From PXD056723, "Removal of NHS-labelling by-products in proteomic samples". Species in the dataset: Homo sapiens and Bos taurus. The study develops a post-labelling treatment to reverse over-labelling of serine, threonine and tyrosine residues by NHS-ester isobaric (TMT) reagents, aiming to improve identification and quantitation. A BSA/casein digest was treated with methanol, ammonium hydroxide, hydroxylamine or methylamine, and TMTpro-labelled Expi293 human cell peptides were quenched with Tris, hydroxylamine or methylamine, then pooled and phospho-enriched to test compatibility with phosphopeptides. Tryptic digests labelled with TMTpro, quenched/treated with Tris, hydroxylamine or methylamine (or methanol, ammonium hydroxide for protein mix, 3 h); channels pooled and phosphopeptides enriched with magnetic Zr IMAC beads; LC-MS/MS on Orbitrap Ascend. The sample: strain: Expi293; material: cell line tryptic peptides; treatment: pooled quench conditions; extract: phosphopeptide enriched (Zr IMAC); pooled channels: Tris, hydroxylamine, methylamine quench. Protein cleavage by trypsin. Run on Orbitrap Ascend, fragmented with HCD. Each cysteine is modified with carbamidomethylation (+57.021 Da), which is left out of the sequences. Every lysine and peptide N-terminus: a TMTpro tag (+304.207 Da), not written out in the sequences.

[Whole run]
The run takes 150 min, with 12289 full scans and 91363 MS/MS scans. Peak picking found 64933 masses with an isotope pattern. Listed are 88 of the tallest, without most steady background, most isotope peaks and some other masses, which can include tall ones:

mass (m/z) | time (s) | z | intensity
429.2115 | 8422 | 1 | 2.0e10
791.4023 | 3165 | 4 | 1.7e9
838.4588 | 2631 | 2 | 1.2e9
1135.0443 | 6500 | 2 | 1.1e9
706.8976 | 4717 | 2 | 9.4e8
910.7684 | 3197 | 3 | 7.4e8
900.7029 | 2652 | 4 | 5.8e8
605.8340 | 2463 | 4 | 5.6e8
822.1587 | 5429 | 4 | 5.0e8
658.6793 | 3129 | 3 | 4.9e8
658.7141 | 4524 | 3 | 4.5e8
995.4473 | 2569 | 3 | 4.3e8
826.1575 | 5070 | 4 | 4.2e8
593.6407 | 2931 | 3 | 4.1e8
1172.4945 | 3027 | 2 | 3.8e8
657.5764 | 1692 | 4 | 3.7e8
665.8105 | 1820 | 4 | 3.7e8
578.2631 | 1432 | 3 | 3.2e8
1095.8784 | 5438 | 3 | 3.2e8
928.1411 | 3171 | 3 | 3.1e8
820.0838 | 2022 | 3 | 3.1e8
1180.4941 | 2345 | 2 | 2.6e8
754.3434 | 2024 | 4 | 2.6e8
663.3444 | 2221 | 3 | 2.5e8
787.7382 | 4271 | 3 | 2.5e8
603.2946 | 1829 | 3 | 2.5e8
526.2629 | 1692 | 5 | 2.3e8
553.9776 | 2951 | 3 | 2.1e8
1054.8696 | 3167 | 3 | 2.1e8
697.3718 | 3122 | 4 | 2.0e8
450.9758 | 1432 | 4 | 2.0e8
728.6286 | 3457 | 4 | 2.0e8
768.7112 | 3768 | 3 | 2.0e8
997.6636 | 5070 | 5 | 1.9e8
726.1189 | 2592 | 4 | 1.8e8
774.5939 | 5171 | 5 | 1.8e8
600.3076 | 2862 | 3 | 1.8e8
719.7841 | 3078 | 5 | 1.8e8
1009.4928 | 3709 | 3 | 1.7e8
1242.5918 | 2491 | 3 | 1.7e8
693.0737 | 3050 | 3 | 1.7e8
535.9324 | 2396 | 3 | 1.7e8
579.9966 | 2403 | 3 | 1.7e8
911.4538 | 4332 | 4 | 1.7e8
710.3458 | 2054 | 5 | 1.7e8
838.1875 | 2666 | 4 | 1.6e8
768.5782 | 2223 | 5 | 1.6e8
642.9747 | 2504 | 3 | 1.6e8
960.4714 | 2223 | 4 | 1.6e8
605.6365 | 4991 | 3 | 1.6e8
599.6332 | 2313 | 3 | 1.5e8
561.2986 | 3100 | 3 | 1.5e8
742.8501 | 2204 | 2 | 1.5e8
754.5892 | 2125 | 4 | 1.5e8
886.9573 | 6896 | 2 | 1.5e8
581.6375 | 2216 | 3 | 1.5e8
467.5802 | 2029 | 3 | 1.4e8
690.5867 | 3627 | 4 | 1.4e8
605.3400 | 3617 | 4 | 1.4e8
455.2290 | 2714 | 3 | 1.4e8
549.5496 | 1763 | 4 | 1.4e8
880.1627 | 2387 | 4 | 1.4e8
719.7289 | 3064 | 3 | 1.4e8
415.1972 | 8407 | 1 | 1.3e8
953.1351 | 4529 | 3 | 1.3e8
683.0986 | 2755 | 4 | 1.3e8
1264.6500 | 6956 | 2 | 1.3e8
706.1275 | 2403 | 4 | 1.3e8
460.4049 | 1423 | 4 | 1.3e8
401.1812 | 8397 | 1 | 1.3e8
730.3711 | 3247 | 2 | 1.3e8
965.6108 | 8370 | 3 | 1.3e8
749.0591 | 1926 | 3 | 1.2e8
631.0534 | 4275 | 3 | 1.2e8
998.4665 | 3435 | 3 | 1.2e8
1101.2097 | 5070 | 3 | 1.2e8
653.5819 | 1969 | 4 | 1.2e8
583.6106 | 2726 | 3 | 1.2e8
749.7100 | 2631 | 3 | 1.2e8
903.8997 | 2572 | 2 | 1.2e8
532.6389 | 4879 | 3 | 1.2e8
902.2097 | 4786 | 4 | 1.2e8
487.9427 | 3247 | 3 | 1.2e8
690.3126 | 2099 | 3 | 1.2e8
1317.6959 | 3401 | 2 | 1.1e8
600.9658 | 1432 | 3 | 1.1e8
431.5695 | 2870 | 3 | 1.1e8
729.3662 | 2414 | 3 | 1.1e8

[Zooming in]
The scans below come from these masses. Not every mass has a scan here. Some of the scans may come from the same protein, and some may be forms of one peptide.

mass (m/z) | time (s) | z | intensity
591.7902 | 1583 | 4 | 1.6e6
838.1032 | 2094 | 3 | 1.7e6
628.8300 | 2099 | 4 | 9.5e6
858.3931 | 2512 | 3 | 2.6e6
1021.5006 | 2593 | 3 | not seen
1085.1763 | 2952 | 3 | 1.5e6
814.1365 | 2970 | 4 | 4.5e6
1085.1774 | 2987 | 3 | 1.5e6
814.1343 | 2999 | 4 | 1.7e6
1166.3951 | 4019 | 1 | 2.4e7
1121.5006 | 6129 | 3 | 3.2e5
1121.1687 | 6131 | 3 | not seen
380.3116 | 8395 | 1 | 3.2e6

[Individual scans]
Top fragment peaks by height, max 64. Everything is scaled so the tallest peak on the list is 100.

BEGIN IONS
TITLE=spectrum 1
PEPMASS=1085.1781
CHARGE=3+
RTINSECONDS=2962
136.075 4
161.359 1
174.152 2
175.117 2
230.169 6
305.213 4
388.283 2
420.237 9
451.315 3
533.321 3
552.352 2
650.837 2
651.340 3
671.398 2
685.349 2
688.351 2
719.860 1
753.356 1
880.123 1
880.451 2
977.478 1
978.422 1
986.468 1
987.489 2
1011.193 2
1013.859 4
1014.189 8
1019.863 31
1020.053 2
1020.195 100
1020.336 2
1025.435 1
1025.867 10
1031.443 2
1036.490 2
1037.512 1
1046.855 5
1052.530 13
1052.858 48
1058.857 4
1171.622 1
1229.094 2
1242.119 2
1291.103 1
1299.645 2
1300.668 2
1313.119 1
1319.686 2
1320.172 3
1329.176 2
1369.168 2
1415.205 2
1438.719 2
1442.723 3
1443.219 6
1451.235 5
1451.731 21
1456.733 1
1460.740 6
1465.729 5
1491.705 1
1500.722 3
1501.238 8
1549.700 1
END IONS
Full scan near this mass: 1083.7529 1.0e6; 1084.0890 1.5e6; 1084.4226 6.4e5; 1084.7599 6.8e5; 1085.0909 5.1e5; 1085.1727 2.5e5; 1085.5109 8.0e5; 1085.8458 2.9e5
Likeliest peptide: DLPAQRGEES(+79.97)S(+79.97)EEEEKGYK 0.90
Ions assigned: Imm-Y = 136.075; cleaved tag = 305.213; b1 = 420.237; y1 = 451.315; b2 = 533.321; y4++ = 552.352; b9++ = 650.837; y3 = 671.398; b10-H3PO4++ = 685.349; b8 = 1171.622; b9 = 1300.668

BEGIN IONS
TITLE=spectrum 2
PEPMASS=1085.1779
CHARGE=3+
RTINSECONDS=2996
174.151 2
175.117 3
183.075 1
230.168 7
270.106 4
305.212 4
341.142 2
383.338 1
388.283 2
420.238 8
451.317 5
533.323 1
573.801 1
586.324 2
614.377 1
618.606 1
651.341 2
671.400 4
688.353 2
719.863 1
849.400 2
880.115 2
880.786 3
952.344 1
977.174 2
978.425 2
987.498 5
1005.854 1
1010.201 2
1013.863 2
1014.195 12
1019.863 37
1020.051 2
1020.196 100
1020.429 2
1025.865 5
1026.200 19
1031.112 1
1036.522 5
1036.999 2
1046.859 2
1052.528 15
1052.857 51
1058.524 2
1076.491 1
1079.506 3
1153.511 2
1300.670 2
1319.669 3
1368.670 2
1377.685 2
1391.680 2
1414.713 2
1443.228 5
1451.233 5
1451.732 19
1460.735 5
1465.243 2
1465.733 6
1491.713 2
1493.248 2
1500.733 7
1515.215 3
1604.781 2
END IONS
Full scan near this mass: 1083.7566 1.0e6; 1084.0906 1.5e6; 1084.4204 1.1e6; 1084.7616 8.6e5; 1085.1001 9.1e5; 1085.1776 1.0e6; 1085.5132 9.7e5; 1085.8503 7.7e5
The same precursor as scan 1. Recurring here: scan 1's b1, b2, b9, y1 and y3.
Likeliest peptide: DLPAQRGEES(+79.97)S(+79.97)EEEEKGYK 0.90
Ions assigned: cleaved tag = 305.212; b1 = 420.238; y1 = 451.317; b2 = 533.323; b8++ = 586.324; y2 = 614.377; y3 = 671.400; precursor-H3PO4+++ = 1052.528; precursor-H3PO4+++ isotope = 1052.857; precursor-NH3+++ = 1079.506; b9 = 1300.670; y18-H3PO4++ = 1368.670

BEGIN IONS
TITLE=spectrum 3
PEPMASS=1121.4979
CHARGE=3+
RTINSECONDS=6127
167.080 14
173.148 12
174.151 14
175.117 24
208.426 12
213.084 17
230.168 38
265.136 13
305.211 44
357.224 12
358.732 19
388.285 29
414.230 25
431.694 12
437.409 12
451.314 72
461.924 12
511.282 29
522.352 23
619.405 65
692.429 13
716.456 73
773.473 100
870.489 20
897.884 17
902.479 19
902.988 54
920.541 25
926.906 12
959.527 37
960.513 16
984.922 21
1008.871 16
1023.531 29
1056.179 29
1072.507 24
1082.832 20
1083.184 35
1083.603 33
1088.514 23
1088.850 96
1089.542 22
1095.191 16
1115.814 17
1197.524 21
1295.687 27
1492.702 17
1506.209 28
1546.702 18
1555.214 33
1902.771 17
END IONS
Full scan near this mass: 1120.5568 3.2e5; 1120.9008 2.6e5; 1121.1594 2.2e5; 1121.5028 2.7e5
Likeliest peptide: FRFNSESESGSEAS(+79.97)S(+79.97)PDYFGPPAK with an M+1 precursor 0.10; alternatively FRFNSES(+79.97)ESGSEASS(+79.97)PDYFGPPAK with an M+1 precursor 0.10; alternatively FRFNSESES(+79.97)GSEASS(+79.97)PDYFGPPAK with an M+1 precursor 0.10; alternatively FRFNSESESGS(+79.97)EASS(+79.97)PDYFGPPAK with an M+1 precursor 0.10; alternatively another sequence or form 0.60
Ions assigned for the leading candidate: cleaved tag = 305.211; y4++ = 358.732; y1 = 451.314; y2 = 522.352; y3 = 619.405; y4 = 716.456; y5 = 773.473; y6 = 920.541; b15-H3PO4++ = 984.922; y7 = 1083.603; precursor-H3PO4+++ = 1088.514; precursor-H3PO4+++ isotope = 1088.850; y9 = 1295.687

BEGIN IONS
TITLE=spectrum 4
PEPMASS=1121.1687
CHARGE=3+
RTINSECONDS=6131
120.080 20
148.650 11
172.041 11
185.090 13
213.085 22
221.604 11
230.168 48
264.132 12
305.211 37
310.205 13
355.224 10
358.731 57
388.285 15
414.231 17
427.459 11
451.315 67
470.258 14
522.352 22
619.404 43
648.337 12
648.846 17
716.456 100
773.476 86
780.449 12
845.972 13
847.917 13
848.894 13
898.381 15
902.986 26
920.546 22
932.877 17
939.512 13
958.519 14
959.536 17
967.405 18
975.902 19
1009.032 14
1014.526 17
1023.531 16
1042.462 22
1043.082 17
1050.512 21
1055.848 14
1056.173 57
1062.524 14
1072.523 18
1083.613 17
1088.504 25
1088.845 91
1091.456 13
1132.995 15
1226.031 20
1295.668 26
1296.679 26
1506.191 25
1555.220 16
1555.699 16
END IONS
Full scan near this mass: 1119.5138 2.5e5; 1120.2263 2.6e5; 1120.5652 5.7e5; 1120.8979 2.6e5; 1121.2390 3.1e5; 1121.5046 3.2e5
Likeliest peptide: FRFNSESESGSEAS(+79.97)S(+79.97)PDYFGPPAK 0.20; alternatively FRFNSES(+79.97)ESGSEASS(+79.97)PDYFGPPAK 0.10; alternatively FRFNSESES(+79.97)GSEASS(+79.97)PDYFGPPAK 0.10; alternatively FRFNSESESGS(+79.97)EASS(+79.97)PDYFGPPAK 0.10; alternatively another sequence or form 0.50
Ions assigned for the leading candidate: Imm-F = 120.080; cleaved tag = 305.211; y3++ = 310.205; y4++ = 358.731; y1 = 451.315; y2 = 522.352; y3 = 619.404; y4 = 716.456; y5 = 773.476; y6 = 920.546; y7 = 1083.613; precursor-H3PO4+++ = 1088.504; precursor-H3PO4+++ isotope = 1088.845

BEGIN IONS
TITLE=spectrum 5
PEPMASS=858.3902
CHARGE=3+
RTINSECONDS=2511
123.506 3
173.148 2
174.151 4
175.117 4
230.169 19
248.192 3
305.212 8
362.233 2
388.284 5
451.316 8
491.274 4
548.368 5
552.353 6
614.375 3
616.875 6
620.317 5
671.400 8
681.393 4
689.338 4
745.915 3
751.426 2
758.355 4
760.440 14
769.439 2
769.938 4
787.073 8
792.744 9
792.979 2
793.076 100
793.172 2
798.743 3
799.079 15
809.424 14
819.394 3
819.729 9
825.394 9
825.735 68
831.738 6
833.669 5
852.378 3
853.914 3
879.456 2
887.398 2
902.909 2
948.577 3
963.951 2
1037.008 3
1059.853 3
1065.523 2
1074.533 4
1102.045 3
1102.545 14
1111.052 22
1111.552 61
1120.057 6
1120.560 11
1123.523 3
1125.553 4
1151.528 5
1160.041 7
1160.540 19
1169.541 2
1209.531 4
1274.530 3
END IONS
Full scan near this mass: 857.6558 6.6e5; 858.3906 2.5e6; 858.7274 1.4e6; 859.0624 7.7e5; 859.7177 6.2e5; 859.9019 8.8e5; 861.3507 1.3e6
Compared with scan 2, the neutral mass is about 680.36 Da lighter. Recurring here: scan 2's y1, y2 and y3. Shifted by that mass: scan 2's b9 to 620.317 (b3 here).
Likeliest peptide: GEES(+79.97)S(+79.97)EEEEKGYK 0.99
Ions assigned: cleaved tag = 305.212; b1 = 362.233; y1 = 451.316; b2 = 491.274; y4++ = 552.353; y2 = 614.375; y5++ = 616.875; b3 = 620.317; y3 = 671.400; y6++ = 681.393; b4-H3PO4 = 689.338; y7++ = 745.915; precursor-H3PO4+++ = 825.735; b10-H3PO4++ = 902.909

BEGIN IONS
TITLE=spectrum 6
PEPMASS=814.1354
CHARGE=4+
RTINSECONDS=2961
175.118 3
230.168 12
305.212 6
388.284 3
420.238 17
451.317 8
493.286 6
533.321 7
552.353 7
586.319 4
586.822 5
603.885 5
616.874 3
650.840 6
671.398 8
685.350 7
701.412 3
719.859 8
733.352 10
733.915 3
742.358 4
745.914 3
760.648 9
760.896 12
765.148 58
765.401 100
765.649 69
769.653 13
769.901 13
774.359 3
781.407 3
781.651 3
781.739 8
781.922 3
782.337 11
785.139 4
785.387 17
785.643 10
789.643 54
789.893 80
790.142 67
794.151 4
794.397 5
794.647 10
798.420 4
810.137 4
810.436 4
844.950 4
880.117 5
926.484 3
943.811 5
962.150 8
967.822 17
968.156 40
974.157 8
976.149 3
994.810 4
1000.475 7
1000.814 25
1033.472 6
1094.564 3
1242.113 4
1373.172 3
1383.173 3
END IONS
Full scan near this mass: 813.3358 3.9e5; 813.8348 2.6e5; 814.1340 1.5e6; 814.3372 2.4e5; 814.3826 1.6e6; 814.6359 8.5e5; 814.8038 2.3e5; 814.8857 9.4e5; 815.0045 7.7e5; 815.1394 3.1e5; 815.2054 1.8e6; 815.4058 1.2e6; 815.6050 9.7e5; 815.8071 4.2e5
Same neutral mass as scan 1, in a different charge state and at about the same time. Recurring here: scan 1's b1, b2, b9++, y1, y3 and y4++.
Likeliest peptide: DLPAQRGEES(+79.97)S(+79.97)EEEEKGYK 0.99
Ions assigned: cleaved tag = 305.212; b1 = 420.238; y1 = 451.317; b6++ = 493.286; b2 = 533.321; y4++ = 552.353; b8++ = 586.319; b8++ isotope = 586.822; y5++ = 616.874; b9++ = 650.840; y3 = 671.398; b10-H3PO4++ = 685.350; b4 = 701.412; y7++ = 745.914; precursor-H3PO4++++ = 789.643; precursor-H3PO4++++ isotope = 789.893; precursor-H3PO4++++ 2nd isotope = 790.142; y8++ = 810.436; y9-H3PO4++ = 844.950

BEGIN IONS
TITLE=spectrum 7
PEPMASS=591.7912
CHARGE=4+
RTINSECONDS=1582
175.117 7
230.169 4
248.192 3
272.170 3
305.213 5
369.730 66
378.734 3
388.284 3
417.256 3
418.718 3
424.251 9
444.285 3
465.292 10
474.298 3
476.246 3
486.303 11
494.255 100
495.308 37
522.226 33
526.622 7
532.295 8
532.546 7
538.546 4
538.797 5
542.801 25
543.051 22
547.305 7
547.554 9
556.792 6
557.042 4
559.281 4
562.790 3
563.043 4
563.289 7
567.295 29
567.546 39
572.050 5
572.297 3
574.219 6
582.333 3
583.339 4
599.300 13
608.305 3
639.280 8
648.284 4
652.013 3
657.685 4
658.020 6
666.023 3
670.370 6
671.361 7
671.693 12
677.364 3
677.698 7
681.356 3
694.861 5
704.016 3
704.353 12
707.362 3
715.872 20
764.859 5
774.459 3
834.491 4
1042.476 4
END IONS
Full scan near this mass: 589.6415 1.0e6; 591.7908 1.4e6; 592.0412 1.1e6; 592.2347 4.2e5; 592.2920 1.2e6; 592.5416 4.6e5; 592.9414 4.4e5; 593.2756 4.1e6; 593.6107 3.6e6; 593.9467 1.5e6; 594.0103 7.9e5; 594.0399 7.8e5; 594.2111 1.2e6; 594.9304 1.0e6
Likeliest peptide: RPPT(+79.97)PCS(+79.97)DPERKR 0.90
Ions assigned: y1 = 175.117; cleaved tag = 305.213; b4-H3PO4++ = 369.730; b4++ = 418.718; y5-H2O++ = 486.303; y5++ = 495.308; precursor-H3PO4++++ = 567.295; precursor-H3PO4++++ isotope = 567.546; b8-H3PO4++ = 639.280; y9-H3PO4++ = 715.872; y9++ = 764.859

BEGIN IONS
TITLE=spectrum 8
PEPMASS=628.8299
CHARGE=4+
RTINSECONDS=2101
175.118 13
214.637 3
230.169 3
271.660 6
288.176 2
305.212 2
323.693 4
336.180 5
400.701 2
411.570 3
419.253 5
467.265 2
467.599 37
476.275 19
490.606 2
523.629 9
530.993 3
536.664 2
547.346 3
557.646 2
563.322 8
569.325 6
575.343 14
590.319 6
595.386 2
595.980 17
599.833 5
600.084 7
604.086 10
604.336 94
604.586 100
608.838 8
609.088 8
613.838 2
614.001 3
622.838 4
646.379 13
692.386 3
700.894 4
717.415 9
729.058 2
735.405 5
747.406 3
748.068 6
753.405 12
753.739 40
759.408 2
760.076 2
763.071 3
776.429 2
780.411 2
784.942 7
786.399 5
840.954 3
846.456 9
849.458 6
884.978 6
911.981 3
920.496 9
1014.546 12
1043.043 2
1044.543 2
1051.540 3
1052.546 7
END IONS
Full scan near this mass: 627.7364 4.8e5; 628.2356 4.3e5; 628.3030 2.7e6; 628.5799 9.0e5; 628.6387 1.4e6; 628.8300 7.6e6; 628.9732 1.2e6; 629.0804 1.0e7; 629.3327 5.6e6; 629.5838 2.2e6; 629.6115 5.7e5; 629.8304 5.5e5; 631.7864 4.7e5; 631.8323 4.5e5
Likeliest peptide: NGVAAEVS(+79.97)PAKEENPRR 0.99
Ions assigned: y1 = 175.118; y3++ = 214.637; y4++ = 271.660; cleaved tag = 305.212; y5++ = 336.180; y6++ = 400.701; y7+++ = 411.570; b1 = 419.253; y9+++ = 467.599; b2 = 476.275; a3 = 547.346; b3 = 575.343; precursor-H3PO4++++ = 604.336; precursor-H3PO4++++ isotope = 604.586; b4 = 646.379; y9-NH3++ = 692.386; y9++ = 700.894; b5 = 717.415; y10-H3PO4++ = 735.405; y11-H3PO4++ = 784.942; b6 = 846.456; y12-H3PO4++ = 849.458; y13-H3PO4++ = 884.978; y14-H3PO4++ = 920.496; b8-H3PO4 = 1014.546

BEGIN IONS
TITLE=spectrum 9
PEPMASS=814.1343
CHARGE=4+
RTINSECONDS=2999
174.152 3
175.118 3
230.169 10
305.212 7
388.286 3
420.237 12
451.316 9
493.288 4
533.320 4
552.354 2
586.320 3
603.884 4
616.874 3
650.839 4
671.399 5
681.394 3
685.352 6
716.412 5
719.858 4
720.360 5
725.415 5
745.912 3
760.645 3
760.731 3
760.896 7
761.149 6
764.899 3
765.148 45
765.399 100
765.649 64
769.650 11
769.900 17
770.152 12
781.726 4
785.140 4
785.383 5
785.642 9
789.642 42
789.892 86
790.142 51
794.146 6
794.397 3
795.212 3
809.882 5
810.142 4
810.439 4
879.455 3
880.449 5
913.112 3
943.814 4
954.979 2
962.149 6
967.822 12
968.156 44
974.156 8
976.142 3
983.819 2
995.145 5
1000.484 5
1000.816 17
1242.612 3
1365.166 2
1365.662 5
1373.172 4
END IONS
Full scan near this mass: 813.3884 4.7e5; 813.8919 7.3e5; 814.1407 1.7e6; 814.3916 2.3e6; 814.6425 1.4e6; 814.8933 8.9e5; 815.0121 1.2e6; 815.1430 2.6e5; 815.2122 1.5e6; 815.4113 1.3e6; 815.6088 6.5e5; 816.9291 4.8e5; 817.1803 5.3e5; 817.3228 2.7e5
The same neutral mass as scan 2, in a different charge state and at about the same time. Recurring here: that scan's b1, b2, b8++, y1 and y3.
Likeliest peptide: DLPAQRGEES(+79.97)S(+79.97)EEEEKGYK 0.90
Ions assigned: cleaved tag = 305.212; b1 = 420.237; y1 = 451.316; b6++ = 493.288; b2 = 533.320; y4++ = 552.354; b8++ = 586.320; y5++ = 616.874; b9++ = 650.839; y3 = 671.399; y6++ = 681.394; b10-H3PO4++ = 685.352; y7++ = 745.912; precursor-H3PO4++++ = 789.642; precursor-H3PO4++++ isotope = 789.892; precursor-H3PO4++++ 2nd isotope = 790.142; precursor-NH3++++ = 809.882; y8++ = 810.439

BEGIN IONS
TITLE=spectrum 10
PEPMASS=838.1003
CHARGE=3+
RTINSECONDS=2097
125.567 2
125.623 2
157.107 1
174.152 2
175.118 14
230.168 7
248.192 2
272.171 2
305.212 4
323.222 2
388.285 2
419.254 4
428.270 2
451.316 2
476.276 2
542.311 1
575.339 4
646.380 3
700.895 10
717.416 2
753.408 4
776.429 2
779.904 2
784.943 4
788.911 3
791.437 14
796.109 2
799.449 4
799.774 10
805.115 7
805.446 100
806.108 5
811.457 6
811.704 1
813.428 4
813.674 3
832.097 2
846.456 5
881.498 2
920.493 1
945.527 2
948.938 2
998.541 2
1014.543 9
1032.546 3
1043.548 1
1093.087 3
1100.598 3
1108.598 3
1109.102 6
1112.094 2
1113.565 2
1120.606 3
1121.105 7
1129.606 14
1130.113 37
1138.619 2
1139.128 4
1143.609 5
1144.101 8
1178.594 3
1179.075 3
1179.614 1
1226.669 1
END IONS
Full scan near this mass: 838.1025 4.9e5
The same neutral mass as scan 8, in a different charge state and at about the same time. Shared peaks include that scan's b1, b2, b3, b4, b5, b6, y1 and y9++.
Likeliest peptide: NGVAAEVS(+79.97)PAKEENPRR 0.99
Ions assigned: y1-H2O = 157.107; y1 = 175.118; cleaved tag = 305.212; b1 = 419.254; y3 = 428.270; b2 = 476.276; y4 = 542.311; b3 = 575.339; b4 = 646.380; y9++ = 700.895; b5 = 717.416; y11-H3PO4++ = 784.943; precursor-H3PO4+++ = 805.446; precursor-H2O+++ = 832.097; b6 = 846.456; y14-H3PO4++ = 920.493; b7 = 945.527; y16-H3PO4++ = 998.541; b8-H3PO4 = 1014.543; b16-H3PO4++ = 1120.606; b16-H3PO4++ isotope = 1121.105

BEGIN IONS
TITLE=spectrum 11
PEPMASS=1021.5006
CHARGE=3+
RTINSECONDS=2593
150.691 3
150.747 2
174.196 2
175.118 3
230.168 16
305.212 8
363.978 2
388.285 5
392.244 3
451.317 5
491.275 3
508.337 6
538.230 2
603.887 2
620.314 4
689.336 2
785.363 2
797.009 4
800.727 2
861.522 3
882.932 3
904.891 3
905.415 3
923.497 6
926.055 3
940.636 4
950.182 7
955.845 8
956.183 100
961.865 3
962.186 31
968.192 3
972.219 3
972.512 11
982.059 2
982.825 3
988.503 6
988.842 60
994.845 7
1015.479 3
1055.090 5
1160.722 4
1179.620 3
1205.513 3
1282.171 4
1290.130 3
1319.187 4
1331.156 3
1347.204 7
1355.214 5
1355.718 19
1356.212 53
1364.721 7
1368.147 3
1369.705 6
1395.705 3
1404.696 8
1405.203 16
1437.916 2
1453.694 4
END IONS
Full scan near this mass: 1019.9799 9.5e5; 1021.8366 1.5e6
Relative to scan 5, this peptide measures about 489.33 Da heavier. Shared peaks include that scan's b2, b3 and y1. Shifted by that mass, divided by the ion's charge: scan 5's y3 to 1160.722 (y5 here), y4++ to 797.009 (y6++ here), y5++ to 861.522 (y7++ here), y6++ to 926.055 (y8++ here).
Likeliest peptide: GEES(+79.97)S(+79.97)EEEEKGYKGK 0.99
Ions assigned: cleaved tag = 305.212; y1 = 451.317; b2 = 491.275; y2 = 508.337; b3 = 620.314; b4-H3PO4 = 689.336; y6++ = 797.009; y7++ = 861.522; y8++ = 926.055; y3 = 940.636; y9-NH3++ = 982.059; precursor-H3PO4+++ = 988.842; y10++ = 1055.090; y5 = 1160.722

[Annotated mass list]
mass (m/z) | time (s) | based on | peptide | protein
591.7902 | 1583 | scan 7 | RPPT(+79.97)PCS(+79.97)DPERKR | HIRIP3
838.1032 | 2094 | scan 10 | NGVAAEVS(+79.97)PAKEENPRR | HIRIP3
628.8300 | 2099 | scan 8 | NGVAAEVS(+79.97)PAKEENPRR | HIRIP3
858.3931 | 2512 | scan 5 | GEES(+79.97)S(+79.97)EEEEKGYK | HIRIP3
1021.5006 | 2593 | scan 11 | GEES(+79.97)S(+79.97)EEEEKGYKGK | HIRIP3
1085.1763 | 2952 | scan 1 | DLPAQRGEES(+79.97)S(+79.97)EEEEKGYK | HIRIP3
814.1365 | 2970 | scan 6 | DLPAQRGEES(+79.97)S(+79.97)EEEEKGYK | HIRIP3
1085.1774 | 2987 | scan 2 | DLPAQRGEES(+79.97)S(+79.97)EEEEKGYK | HIRIP3
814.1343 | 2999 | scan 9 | DLPAQRGEES(+79.97)S(+79.97)EEEEKGYK | HIRIP3
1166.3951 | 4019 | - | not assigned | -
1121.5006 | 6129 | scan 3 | FRFNSESESGSEAS(+79.97)S(+79.97)PDYFGPPAK with an M+1 precursor (only a guess) | HIRIP3, if the peptide is right
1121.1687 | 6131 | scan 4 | FRFNSESESGSEAS(+79.97)S(+79.97)PDYFGPPAK (only a guess) | HIRIP3, if the peptide is right
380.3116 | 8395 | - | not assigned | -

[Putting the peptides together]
- Scans 1, 2, 5, 6, 7, 8, 9, 10 and 11: 5 peptides of HIRA-interacting protein 3 (HIRIP3, Q9BW71). These scans cover residues 81-93, 118-134 and 150-170 of its 556 residues. Scans 3 and 4 may belong here too.